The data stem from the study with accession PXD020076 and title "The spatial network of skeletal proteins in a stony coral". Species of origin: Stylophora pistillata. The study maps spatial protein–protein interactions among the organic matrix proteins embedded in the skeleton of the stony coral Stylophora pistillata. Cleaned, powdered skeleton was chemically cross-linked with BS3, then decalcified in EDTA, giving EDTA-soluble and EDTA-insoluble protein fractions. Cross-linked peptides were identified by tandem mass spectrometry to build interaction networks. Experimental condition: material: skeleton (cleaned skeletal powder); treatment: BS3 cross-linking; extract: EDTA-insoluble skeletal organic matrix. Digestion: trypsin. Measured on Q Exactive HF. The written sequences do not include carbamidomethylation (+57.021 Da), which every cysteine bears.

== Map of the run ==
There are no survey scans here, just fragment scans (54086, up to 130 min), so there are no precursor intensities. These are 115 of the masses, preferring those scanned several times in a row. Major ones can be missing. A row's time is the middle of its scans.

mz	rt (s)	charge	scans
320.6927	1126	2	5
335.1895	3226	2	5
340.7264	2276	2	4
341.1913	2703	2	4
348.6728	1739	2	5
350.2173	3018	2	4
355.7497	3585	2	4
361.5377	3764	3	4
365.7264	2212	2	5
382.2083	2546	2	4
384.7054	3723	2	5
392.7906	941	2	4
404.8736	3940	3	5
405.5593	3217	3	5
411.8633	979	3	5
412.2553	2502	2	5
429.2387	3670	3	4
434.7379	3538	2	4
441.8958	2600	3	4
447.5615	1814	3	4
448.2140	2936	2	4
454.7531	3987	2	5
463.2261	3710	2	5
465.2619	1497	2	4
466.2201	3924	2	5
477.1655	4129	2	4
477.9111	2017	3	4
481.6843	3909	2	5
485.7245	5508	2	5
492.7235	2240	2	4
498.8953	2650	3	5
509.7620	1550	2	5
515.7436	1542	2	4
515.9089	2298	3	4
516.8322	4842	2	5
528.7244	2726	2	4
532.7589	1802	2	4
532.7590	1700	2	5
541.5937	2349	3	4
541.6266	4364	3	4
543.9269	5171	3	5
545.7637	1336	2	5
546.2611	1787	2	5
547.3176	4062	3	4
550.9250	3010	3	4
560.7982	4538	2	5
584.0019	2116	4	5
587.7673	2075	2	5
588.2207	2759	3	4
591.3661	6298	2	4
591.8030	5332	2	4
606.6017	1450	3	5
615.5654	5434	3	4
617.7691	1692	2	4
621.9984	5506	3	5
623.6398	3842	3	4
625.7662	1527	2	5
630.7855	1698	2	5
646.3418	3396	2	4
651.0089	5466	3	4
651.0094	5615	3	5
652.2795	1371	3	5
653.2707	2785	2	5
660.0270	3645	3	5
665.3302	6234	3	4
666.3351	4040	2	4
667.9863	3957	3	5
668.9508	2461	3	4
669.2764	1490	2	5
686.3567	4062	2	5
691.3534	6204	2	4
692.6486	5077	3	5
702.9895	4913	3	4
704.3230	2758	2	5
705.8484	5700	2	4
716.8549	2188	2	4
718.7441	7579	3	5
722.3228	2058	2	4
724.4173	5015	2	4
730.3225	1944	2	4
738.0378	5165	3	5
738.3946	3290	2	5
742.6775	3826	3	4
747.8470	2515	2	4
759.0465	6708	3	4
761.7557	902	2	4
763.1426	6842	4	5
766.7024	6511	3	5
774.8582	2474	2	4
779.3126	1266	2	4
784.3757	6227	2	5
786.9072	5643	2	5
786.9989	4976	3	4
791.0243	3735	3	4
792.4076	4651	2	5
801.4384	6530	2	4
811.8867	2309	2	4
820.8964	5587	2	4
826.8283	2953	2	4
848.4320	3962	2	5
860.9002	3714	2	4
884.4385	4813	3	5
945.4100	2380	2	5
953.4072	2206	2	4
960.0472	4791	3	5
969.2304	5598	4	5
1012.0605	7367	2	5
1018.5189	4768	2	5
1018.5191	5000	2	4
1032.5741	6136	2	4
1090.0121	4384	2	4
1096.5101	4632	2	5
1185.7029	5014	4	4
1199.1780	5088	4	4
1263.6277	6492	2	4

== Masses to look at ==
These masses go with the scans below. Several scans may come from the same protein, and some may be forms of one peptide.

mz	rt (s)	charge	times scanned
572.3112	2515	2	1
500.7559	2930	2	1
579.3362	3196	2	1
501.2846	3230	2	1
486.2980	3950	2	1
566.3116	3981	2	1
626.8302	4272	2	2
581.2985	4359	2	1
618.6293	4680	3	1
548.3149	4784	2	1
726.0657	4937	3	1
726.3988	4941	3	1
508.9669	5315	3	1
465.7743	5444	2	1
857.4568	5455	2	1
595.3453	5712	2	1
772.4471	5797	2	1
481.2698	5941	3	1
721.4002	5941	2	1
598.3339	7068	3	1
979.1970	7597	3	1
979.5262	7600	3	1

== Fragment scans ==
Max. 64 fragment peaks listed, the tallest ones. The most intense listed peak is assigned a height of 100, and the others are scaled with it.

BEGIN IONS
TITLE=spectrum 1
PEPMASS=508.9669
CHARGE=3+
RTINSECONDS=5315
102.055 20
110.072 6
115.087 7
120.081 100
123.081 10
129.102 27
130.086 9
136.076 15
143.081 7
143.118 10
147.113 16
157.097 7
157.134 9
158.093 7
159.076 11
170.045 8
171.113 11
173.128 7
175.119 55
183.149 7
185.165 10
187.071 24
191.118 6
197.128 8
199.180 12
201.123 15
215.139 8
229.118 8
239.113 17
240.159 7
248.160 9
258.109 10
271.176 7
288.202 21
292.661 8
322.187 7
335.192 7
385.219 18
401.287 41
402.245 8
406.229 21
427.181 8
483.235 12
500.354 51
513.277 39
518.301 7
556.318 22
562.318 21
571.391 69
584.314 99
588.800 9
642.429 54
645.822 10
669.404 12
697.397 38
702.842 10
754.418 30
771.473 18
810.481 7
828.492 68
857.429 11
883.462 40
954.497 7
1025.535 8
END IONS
Identified fragments: 175.119 y1, 288.202 y2, 401.287 y3, 500.354 y4, 571.391 y5, 642.429 y6, 771.473 y7, 828.492 y8, 385.219 b3, 513.277 b4, 584.314 b5, 292.661 b5++, 697.397 b6, 754.418 b7, 883.462 b8, 954.497 b9, 1025.535 b10, 158.093 y1-NH3, 271.176 y2-NH3, 810.481 y8-H2O, 556.318 a5, 669.404 a6, 115.087 int AA-CO, 143.081 int AA, 143.118 int LG-CO, 159.076 int GE-CO, 171.113 int LG, 187.071 int GE, 201.123 int ID-CO, 229.118 int ID, 258.109 int GEA, 102.055 E immonium
Leading candidate: RIDQALGEAAVILR - 99%

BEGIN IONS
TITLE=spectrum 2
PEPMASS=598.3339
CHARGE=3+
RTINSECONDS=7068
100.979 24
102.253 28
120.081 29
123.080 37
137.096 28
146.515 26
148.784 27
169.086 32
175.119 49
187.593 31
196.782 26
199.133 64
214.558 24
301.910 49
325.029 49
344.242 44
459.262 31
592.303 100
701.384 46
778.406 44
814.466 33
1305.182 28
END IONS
Identified fragments: 175.119 y1, 592.303 y6, 778.406 y8, 459.262 b4, 701.384 b6, 814.466 b7, 120.081 F immonium
Leading candidate: IPTFIELLSSVSSTAAR selected as M+1 - 90%

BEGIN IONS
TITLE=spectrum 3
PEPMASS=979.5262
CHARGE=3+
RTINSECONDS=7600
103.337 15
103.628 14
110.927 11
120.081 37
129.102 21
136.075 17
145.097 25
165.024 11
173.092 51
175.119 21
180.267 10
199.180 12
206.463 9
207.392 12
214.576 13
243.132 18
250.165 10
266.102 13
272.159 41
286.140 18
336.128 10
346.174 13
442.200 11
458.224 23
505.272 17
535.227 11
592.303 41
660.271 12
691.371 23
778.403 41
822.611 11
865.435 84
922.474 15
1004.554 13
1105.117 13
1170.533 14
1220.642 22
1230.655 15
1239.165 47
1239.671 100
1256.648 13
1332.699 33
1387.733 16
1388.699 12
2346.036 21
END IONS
Identified fragments: 175.119 y1, 505.272 y5, 592.303 y6, 691.371 y7, 778.403 y8, 865.435 y9, 1220.642 y12, 1239.165 y23++, 173.092 b2, 272.159 b3, 458.224 b5, 1256.648 b12, 922.474 b17++, 1230.655 y23-NH3++, 145.097 a2, 243.132 int IE, 286.140 int VAD, 346.174 int PTF, 120.081 F immonium, 1239.671 y23++ M+1
Leading candidate: TAVADPGDIFRIPTFIELLSSVSSTAAR selected as M+2 - 90%

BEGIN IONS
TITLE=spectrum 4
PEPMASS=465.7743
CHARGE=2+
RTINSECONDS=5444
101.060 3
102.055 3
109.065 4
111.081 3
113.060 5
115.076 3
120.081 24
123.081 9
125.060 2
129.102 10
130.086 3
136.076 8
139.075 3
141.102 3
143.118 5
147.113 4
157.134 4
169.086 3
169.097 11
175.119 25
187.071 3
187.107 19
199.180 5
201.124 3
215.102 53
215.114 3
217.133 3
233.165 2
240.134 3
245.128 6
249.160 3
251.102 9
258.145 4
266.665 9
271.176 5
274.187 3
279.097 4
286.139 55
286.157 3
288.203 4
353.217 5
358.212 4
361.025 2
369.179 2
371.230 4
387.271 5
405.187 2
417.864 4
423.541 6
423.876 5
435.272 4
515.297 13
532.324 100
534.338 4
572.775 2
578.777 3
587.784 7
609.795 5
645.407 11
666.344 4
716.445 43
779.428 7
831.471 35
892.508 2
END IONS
Identified fragments: 175.119 y1, 288.203 y2, 435.272 y3, 532.324 y4, 266.665 y4++, 645.407 y5, 716.445 y6, 831.471 y7, 215.102 b2, 286.139 b3, 271.176 y2-NH3, 515.297 y4-NH3, 187.107 a2, 258.145 a3, 187.071 int DA, 217.133 int PF-CO, 245.128 int PF, 358.212 int LPF, 120.081 F immonium
Leading candidate: VDALPFLR - 99%

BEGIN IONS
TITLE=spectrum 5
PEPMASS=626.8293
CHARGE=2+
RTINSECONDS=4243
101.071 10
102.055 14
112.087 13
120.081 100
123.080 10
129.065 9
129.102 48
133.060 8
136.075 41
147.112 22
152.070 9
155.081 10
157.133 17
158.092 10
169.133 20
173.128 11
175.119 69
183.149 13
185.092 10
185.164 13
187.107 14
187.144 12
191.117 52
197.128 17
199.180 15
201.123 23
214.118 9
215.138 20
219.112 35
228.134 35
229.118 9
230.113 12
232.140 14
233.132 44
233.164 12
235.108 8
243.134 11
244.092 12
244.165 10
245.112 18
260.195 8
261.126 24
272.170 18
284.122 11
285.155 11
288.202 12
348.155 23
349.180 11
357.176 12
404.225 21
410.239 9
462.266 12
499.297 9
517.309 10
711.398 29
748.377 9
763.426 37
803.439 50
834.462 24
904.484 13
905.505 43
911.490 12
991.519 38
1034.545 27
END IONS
Identified fragments: 175.119 y1, 349.180 y3, 462.266 y4, 763.426 y7, 834.462 y8, 905.505 y9, 1034.545 y10, 219.112 b2, 348.155 b3, 904.484 b9, 991.519 b10, 158.092 y1-NH3, 191.117 a2, 230.113 int AAS, 102.055 E immonium, 112.087 R-NH3 immonium, 120.081 F immonium
Leading candidate: AFEAASTILSSR - 99%

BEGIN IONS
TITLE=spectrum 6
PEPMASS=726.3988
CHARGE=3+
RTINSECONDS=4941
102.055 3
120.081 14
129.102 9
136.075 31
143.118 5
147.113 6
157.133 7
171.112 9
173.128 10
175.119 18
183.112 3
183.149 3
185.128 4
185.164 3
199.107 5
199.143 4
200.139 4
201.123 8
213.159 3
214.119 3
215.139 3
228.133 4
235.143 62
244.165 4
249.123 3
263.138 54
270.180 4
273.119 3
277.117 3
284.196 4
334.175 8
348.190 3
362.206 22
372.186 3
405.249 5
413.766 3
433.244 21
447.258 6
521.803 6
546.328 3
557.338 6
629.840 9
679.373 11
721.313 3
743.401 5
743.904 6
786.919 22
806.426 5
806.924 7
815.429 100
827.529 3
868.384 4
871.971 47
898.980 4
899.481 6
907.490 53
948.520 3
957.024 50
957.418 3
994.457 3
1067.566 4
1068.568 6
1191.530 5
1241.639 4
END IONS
Identified fragments: 175.119 y1, 557.338 y5, 413.766 y7++, 521.803 y9++, 629.840 y11++, 679.373 y12++, 743.401 y13++, 786.919 y14++, 815.429 y15++, 871.971 y16++, 907.490 y17++, 957.024 y18++, 263.138 b2, 362.206 b3, 433.244 b4, 546.328 b5, 405.249 y7-NH3++, 1241.639 y11-NH3, 806.426 y15-H2O++, 806.924 y15-NH3++, 898.980 b17-H2O++, 948.520 b18-H2O++, 235.143 a2, 143.118 int VA-CO, 157.133 int AI-CO, 171.112 int VA, 185.128 int AI, 199.143 int VV, 200.139 int QV-CO, 228.133 int QV, 270.180 int VVA, 273.119 int GSQ, 284.196 int VAI, 372.186 int GSQV, 102.055 E immonium, 136.075 Y immonium, 743.904 y13++ M+1, 899.481 b17-H2O++ M+1
Leading candidate: YVVAIGSQVSESELRPVVSR selected as M+2 - 99%

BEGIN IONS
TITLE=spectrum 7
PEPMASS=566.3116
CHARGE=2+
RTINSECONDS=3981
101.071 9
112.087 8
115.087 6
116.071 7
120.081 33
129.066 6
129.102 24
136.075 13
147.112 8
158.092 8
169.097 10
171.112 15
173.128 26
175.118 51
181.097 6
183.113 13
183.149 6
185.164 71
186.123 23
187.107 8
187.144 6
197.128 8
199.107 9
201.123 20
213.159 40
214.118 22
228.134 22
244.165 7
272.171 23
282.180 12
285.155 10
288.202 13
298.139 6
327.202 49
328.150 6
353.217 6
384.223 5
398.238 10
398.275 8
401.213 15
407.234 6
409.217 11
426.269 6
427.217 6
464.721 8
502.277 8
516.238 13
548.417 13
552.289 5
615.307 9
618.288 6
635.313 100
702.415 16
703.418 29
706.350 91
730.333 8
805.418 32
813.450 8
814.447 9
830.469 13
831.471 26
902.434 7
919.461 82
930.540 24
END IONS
Identified fragments: 175.118 y1, 409.217 y3, 635.313 y5, 706.350 y6, 805.418 y7, 919.461 y8, 213.159 b2, 327.202 b3, 426.269 b4, 158.092 y1-NH3, 618.288 y5-NH3, 902.434 y8-NH3, 185.164 a2, 398.275 a4, 169.097 int AP, 171.112 int VA, 186.123 int NV-CO, 214.118 int NV, 228.134 int LN, 285.155 int NVA, 298.139 int APE, 398.238 int LNVA, 112.087 R-NH3 immonium, 120.081 F immonium
Leading candidate: VLNVAPEFSR - 99%

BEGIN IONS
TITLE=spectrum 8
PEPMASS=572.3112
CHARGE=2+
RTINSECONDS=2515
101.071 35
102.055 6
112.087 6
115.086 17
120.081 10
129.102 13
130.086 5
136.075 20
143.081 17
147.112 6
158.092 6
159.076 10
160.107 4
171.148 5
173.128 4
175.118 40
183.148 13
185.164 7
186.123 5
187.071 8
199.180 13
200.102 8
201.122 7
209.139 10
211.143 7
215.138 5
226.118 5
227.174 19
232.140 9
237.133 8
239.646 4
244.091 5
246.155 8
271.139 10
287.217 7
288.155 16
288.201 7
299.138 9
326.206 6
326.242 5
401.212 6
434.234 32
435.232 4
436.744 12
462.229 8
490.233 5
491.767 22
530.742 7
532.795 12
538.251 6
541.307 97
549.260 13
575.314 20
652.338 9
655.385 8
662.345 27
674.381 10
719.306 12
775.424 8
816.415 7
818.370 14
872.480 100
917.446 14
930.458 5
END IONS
Identified fragments: 175.118 y1, 246.155 y2, 434.234 y4, 549.260 y5, 662.345 y6, 775.424 y7, 872.480 y8, 436.744 y8++, 143.081 b2, 271.139 b3, 158.092 y1-NH3, 491.767 y9-H2O++, 115.086 a2, 101.071 Q immonium, 112.087 R-NH3 immonium
Leading candidate: AAQPILDSTAR selected as M+1 - 99%

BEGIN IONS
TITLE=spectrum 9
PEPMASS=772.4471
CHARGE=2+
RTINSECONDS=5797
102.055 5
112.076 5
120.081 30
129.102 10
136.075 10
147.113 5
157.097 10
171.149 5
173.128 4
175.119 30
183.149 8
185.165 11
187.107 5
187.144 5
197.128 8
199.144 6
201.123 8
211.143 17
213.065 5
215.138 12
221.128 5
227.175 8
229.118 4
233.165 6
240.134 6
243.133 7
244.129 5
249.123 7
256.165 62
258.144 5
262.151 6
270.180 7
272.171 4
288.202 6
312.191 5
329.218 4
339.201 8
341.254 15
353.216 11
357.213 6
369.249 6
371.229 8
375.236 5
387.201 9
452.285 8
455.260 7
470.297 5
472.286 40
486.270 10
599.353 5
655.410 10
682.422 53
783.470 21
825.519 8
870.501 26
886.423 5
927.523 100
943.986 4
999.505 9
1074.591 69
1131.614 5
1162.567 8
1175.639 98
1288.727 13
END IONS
Identified fragments: 175.119 y1, 288.202 y2, 375.236 y3, 472.286 y4, 682.422 y6, 783.470 y7, 870.501 y8, 927.523 y9, 1074.591 y10, 1175.639 y11, 1288.727 y12, 157.097 b2, 256.165 b3, 369.249 b4, 470.297 b5, 455.260 y4-NH3, 452.285 b5-H2O, 599.353 b6-H2O, 129.102 a2, 341.254 a4, 173.128 int SI-CO, 183.149 int PI-CO, 187.144 int IT-CO, 197.128 int IT-H2O, 201.123 int SI, 211.143 int PI, 215.138 int IT, 221.128 int TF-CO, 249.123 int TF, 270.180 int GVI, 312.191 int TPI, 371.229 int GVIT, 120.081 F immonium
Leading candidate: VGVITFGSTPIPSIR - 99%

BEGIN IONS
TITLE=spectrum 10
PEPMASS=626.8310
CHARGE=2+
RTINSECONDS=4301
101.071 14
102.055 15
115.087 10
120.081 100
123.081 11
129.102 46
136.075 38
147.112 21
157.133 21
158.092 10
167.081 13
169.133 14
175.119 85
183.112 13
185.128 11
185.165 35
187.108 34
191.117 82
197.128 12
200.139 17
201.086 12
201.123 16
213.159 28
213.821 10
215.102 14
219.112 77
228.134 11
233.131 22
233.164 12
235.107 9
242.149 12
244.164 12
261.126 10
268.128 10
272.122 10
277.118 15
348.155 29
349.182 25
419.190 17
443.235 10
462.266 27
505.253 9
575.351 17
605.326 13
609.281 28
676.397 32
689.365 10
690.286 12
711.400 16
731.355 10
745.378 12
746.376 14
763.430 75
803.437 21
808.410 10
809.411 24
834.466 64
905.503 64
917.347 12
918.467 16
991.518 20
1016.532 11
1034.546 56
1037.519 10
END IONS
Same precursor as scan 5. Recurring here: that scan's b3, y1, y3, y4, y7, y8, y9 and y10.
Identified fragments: 175.119 y1, 349.182 y3, 462.266 y4, 575.351 y5, 676.397 y6, 763.430 y7, 834.466 y8, 905.503 y9, 1034.546 y10, 219.112 b2, 348.155 b3, 419.190 b4, 158.092 y1-NH3, 1016.532 y10-H2O, 191.117 a2, 183.112 int LS-H2O, 201.086 int EA, 201.123 int LS, 272.122 int EAA, 277.118 int FE, 102.055 E immonium, 120.081 F immonium
Leading candidate: AFEAASTILSSR - 99%

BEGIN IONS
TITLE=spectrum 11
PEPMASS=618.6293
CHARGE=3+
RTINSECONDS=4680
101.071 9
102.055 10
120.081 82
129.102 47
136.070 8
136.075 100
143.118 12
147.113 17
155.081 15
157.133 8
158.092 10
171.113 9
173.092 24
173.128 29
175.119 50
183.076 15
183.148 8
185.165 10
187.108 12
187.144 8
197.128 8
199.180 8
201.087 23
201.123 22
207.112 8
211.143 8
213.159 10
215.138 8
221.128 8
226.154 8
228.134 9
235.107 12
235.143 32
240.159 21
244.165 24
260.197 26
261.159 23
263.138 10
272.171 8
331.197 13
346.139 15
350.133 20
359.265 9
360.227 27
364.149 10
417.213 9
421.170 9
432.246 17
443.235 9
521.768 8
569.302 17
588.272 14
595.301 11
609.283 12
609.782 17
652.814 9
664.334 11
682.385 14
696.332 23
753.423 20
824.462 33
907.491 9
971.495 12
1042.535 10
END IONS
Identified fragments: 147.113 y1, 244.165 y2, 331.197 y3, 432.246 y4, 569.302 y5, 682.385 y6, 753.423 y7, 824.462 y8, 971.495 y9, 1042.535 y10, 521.768 y10++, 595.301 y11++, 652.814 y12++, 696.332 y13++, 201.087 b2, 364.149 b3, 129.102 y1-H2O, 226.154 y2-H2O, 907.491 y9-CH4SO, 664.334 y13-CH4SO++, 183.076 b2-H2O, 346.139 b3-H2O, 102.055 a1, 173.092 a2, 187.108 int VS, 207.112 int AY-CO, 235.107 int AY, 235.143 int YV-CO, 263.138 int YV, 350.133 int SDF, 421.170 int SDFA, 120.081 F immonium, 136.075 Y immonium
Leading candidate: EAYVSDFAM(ox)AAIHTSPK - 99%

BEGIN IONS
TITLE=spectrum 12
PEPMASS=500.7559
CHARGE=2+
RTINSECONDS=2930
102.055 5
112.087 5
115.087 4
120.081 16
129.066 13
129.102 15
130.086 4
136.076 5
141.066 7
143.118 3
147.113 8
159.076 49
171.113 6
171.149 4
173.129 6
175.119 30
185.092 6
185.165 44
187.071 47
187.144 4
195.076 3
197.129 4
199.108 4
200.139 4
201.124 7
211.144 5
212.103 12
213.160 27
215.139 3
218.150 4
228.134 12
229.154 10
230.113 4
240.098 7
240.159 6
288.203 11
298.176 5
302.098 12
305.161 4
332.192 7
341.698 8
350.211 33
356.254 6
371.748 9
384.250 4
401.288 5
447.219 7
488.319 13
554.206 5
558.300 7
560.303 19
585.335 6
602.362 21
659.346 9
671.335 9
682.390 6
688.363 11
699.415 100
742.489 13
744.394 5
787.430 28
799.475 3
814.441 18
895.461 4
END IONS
Identified fragments: 175.119 y1, 288.203 y2, 401.288 y3, 488.319 y4, 602.362 y5, 699.415 y6, 350.211 y6++, 814.441 y7, 187.071 b2, 302.098 b3, 585.335 y5-NH3, 682.390 y6-NH3, 341.698 y6-NH3++, 159.076 a2, 173.129 int SL-CO, 201.124 int SL, 212.103 int PN, 112.087 R-NH3 immonium
Leading candidate: DADPNSLLR - 98%

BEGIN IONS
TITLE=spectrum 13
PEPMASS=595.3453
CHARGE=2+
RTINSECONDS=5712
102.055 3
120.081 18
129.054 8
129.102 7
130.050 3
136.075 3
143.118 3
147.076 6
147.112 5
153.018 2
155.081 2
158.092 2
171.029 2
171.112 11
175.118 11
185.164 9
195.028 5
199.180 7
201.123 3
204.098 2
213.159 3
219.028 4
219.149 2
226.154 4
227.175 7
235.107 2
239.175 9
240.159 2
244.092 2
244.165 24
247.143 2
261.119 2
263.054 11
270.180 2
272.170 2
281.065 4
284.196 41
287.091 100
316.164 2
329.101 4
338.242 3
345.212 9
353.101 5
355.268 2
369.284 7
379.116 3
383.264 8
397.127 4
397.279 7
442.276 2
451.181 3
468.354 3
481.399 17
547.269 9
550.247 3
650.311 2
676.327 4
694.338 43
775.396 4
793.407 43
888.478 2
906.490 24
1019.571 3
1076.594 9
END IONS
Identified fragments: 147.112 y1, 244.165 y2, 345.212 y3, 547.269 y5, 694.338 y6, 793.407 y7, 906.490 y8, 1019.571 y9, 1076.594 y10, 171.112 b2, 284.196 b3, 397.279 b4, 129.102 y1-H2O, 226.154 y2-H2O, 676.327 y6-H2O, 775.396 y7-H2O, 888.478 y8-H2O, 143.118 a2, 369.284 a4, 185.164 int LV-CO, 199.180 int LL-CO, 213.159 int LV, 219.149 int VF-CO, 227.175 int LL, 235.107 int FS, 247.143 int VF, 383.264 int GLLV, 451.181 int FSDT, 120.081 F immonium
Leading candidate: LGLLVFSDTPK - 99%

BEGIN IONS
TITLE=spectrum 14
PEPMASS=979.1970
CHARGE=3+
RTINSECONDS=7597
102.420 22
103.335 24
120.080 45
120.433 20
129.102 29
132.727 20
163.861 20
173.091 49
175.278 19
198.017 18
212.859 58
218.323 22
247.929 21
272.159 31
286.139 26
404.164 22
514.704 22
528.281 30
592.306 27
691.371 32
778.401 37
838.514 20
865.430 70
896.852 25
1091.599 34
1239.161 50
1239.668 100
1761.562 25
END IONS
Identified fragments: 592.306 y6, 691.371 y7, 778.401 y8, 865.430 y9, 1091.599 y11, 1239.161 y23++, 173.091 b2, 272.159 b3, 286.139 int VAD, 120.080 F immonium, 1239.668 y23++ M+1
Leading candidate: TAVADPGDIFRIPTFIELLSSVSSTAAR selected as M+1 - 90%

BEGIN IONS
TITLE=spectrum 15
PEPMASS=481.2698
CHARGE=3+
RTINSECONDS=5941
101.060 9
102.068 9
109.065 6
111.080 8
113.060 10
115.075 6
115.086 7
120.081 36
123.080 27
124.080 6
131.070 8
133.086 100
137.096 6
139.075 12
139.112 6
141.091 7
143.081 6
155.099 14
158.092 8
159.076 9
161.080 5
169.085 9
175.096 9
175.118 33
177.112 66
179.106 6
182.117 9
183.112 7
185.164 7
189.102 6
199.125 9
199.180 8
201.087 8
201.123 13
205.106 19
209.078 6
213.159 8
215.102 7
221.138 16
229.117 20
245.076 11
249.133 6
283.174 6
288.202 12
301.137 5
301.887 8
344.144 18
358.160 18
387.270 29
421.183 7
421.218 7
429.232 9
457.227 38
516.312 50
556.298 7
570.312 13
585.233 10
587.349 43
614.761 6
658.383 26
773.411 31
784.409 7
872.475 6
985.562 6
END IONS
Identified fragments: none
Leading candidate: no confident match

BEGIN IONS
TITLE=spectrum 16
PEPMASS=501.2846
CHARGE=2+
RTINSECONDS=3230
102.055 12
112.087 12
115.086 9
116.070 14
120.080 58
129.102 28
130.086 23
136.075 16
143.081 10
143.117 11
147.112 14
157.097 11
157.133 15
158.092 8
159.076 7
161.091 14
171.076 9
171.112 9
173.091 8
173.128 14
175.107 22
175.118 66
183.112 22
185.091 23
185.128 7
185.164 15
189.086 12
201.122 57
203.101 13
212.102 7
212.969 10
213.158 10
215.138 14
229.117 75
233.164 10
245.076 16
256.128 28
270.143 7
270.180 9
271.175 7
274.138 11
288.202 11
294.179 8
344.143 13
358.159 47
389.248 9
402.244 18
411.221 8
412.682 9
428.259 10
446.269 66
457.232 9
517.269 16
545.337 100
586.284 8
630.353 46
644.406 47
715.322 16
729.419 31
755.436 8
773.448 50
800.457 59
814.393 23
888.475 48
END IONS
Identified fragments: 175.118 y1, 288.202 y2, 389.248 y3, 446.269 y4, 545.337 y5, 644.406 y6, 773.448 y7, 888.475 y8, 229.117 b2, 358.159 b3, 457.232 b4, 158.092 y1-NH3, 271.175 y2-NH3, 428.259 y4-H2O, 755.436 y7-H2O, 201.122 a2, 129.102 int VG-CO, 157.097 int VG, 159.076 int GT, 215.138 int TL, 245.076 int DE, 344.143 int DEV, 102.055 E immonium, 112.087 R-NH3 immonium
Leading candidate: LDEVVGTLR - 99%

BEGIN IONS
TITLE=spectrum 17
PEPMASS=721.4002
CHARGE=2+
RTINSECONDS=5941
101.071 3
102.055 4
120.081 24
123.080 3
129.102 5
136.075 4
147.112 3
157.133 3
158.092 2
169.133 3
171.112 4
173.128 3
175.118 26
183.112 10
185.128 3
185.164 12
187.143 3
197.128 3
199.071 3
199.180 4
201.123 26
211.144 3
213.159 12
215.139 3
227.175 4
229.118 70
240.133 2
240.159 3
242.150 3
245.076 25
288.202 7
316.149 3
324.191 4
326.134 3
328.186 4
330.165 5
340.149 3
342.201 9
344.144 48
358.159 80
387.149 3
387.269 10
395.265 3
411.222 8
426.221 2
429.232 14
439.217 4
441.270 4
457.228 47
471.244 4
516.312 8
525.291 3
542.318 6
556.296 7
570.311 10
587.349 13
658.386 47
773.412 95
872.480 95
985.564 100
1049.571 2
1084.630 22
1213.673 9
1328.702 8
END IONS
Identified fragments: none
Leading candidate: unidentified

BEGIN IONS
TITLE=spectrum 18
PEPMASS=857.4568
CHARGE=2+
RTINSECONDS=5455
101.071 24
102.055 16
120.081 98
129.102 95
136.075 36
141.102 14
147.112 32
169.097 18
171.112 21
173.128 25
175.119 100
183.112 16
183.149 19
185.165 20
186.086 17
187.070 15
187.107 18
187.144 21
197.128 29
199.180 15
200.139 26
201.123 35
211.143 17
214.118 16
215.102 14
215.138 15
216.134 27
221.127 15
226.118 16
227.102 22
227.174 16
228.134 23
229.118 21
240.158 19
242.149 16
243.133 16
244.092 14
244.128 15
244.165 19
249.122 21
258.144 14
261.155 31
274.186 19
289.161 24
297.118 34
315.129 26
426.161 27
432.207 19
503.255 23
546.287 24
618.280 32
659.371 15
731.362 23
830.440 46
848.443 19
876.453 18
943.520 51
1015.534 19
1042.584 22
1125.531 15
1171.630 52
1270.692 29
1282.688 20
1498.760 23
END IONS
Identified fragments: none
Leading candidate: unidentified

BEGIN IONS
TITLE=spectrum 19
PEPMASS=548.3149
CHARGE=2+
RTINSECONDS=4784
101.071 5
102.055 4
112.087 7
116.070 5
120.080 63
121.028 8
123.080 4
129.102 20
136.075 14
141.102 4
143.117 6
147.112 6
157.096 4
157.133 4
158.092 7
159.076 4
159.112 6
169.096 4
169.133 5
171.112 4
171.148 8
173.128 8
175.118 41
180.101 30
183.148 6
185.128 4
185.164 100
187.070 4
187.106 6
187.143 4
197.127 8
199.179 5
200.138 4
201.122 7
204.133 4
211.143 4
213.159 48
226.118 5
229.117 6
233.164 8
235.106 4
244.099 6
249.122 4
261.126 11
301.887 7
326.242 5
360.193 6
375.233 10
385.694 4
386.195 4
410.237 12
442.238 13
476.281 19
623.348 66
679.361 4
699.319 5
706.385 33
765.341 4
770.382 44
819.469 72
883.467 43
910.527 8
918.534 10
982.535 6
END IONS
Identified fragments: 175.118 y1, 375.233 y3, 476.281 y4, 623.348 y5, 770.382 y6, 385.694 y6++, 883.467 y7, 442.238 y7++, 982.535 y8, 213.159 b2, 326.242 b3, 158.092 y1-NH3, 706.385 y6-CH4SO, 819.469 y7-CH4SO, 410.237 y7-CH4SO++, 918.534 y8-CH4SO, 185.164 a2, 173.128 int TV-CO, 201.122 int TV, 249.122 int FT, 261.126 int IM(ox), 360.193 int VIM(ox), 112.087 R-NH3 immonium, 120.080 F immonium
Leading candidate: IVIM(ox)FTTVR - 99%

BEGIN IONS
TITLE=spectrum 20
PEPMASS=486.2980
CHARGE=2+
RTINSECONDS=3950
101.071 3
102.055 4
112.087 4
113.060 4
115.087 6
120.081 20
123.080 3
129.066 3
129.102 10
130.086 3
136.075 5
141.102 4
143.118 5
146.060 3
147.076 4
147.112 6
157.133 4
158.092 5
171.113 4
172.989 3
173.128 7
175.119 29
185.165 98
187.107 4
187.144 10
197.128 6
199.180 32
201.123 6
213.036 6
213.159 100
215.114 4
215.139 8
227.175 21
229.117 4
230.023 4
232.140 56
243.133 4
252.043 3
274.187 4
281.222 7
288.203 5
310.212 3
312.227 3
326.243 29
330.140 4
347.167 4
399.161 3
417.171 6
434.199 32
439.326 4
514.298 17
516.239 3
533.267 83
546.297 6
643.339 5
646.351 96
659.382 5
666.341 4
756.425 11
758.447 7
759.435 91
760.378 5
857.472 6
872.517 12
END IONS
Identified fragments: 175.119 y1, 232.140 y2, 347.167 y3, 434.199 y4, 533.267 y5, 646.351 y6, 759.435 y7, 872.517 y8, 213.159 b2, 326.243 b3, 439.326 b4, 158.092 y1-NH3, 215.114 y2-NH3, 330.140 y3-NH3, 417.171 y4-NH3, 516.239 y5-NH3, 185.165 a2, 187.107 int VS, 199.180 int LI-CO, 227.175 int LI, 112.087 R-NH3 immonium
Leading candidate: VLILVSDGR - 99%

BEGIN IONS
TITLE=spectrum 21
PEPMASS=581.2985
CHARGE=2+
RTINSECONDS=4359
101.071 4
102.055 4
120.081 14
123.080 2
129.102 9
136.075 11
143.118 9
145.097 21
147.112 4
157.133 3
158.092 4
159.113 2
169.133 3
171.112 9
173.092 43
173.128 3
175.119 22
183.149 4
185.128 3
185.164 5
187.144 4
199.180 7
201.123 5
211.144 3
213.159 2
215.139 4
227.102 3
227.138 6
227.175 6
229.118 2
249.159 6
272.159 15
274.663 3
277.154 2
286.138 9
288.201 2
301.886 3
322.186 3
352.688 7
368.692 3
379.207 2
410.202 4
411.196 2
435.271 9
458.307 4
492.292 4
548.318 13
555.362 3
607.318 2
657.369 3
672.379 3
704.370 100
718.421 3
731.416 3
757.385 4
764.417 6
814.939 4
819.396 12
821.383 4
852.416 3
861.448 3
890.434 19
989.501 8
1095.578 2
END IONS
Identified fragments: 175.119 y1, 322.186 y2, 435.271 y3, 607.318 y5, 704.370 y6, 352.688 y6++, 819.396 y7, 410.202 y7++, 890.434 y8, 989.501 y9, 173.092 b2, 272.159 b3, 158.092 y1-NH3, 145.097 a2, 143.118 int AV-CO, 171.112 int AV, 201.123 int DI-CO, 229.118 int DI, 286.138 int VAD, 120.081 F immonium
Leading candidate: TAVADPGDIFR - 99%

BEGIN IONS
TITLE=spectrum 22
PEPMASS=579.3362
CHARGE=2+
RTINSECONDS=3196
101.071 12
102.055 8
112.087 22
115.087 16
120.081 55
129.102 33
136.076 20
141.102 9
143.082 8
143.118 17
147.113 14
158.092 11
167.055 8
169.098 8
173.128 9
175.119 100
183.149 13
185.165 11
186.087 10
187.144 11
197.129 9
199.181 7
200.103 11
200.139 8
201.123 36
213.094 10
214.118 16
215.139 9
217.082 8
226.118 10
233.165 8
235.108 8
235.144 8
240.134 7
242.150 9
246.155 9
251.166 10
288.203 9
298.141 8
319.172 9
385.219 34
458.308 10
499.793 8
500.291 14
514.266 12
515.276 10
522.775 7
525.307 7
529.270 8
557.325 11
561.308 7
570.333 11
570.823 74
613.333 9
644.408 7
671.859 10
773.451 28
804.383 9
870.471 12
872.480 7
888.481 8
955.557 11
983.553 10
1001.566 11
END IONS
Relative to scan 16, the neutral mass is about 156.10 Da heavier. The peaks in common include scan 16's y1, y2, y6, y7 and y8. Moved by the same mass: that scan's b2 to 385.219 (b3 here), b3 to 514.266 (b4 here), b4 to 613.333 (b5 here).
Identified fragments: 175.119 y1, 288.203 y2, 644.408 y6, 773.451 y7, 888.481 y8, 1001.566 y9, 385.219 b3, 514.266 b4, 613.333 b5, 870.471 b8, 983.553 b9, 158.092 y1-NH3, 955.557 a9, 570.333 prec-H2O++, 570.823 prec-NH3++, 102.055 E immonium, 112.087 R-NH3 immonium
Leading candidate: RLDEVVGTLR - 99%

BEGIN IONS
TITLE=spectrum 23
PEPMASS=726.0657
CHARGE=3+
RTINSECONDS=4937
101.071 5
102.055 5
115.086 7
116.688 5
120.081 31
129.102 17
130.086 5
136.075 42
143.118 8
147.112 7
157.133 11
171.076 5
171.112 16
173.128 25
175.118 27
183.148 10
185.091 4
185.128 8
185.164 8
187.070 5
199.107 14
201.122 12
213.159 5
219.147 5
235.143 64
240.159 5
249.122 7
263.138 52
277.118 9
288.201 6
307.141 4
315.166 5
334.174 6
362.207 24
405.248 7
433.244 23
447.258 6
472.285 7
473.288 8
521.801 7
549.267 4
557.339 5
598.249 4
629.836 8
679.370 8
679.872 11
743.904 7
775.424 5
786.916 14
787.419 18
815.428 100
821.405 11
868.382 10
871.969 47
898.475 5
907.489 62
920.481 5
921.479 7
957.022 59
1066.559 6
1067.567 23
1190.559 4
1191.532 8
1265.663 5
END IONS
Identified fragments: 175.118 y1, 557.339 y5, 521.801 y9++, 629.836 y11++, 679.370 y12++, 786.916 y14++, 815.428 y15++, 871.969 y16++, 907.489 y17++, 957.022 y18++, 263.138 b2, 362.207 b3, 433.244 b4, 405.248 y7-NH3++, 898.475 y17-H2O++, 235.143 a2, 143.118 int VA-CO, 157.133 int AI-CO, 171.112 int VA, 185.128 int AI, 315.166 int SQV, 101.071 Q immonium, 102.055 E immonium, 136.075 Y immonium, 679.872 y12++ M+1, 787.419 y14++ M+1
Leading candidate: YVVAIGSQVSESELRPVVSR selected as M+1 - 99%

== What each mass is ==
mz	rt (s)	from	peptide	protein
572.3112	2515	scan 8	AAQPILDSTAR selected as M+1	COL6A3
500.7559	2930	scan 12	DADPNSLLR	COL6A3
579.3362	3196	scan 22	RLDEVVGTLR	COL6A3
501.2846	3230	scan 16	LDEVVGTLR	COL6A3
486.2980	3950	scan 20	VLILVSDGR	COL6A3
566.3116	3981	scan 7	VLNVAPEFSR	COL6A3
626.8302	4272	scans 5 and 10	AFEAASTILSSR	COL6A3
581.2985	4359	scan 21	TAVADPGDIFR	COL6A3
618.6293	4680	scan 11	EAYVSDFAM(ox)AAIHTSPK	DNASE1L3
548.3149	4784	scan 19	IVIM(ox)FTTVR	COL6A3
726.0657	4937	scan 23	YVVAIGSQVSESELRPVVSR selected as M+1	COL6A3
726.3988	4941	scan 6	YVVAIGSQVSESELRPVVSR selected as M+2	COL6A3
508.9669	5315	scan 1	RIDQALGEAAVILR	COL6A3
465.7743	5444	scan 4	VDALPFLR	COL6A3
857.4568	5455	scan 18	no label	-
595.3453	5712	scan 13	LGLLVFSDTPK	COL6A3
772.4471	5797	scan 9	VGVITFGSTPIPSIR	COL6A3
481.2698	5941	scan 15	no label	-
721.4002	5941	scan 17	no label	-
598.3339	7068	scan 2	IPTFIELLSSVSSTAAR selected as M+1	COL6A3
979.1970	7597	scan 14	TAVADPGDIFRIPTFIELLSSVSSTAAR selected as M+1	COL6A3
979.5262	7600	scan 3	TAVADPGDIFRIPTFIELLSSVSSTAAR selected as M+2	COL6A3

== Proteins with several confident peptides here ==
- Scans 1, 2, 3, 4, 5, 6, 7, 8, 9, 10, 12, 13, 14, 16, 19, 20, 21, 22 and 23: 16 peptides of Collagen alpha-3(VI) chain (COL6A3, A0A2B4RUX8). These scans cover residues 7400-7407, 7865-7884, 8023-8031, 8332-8341, 8823-8850, 8943-8956, 9133-9144, 9163-9171, 9357-9366, 9929-9939, 10037-10051, 10412-10422 and 10476-10484 of its 10555 residues.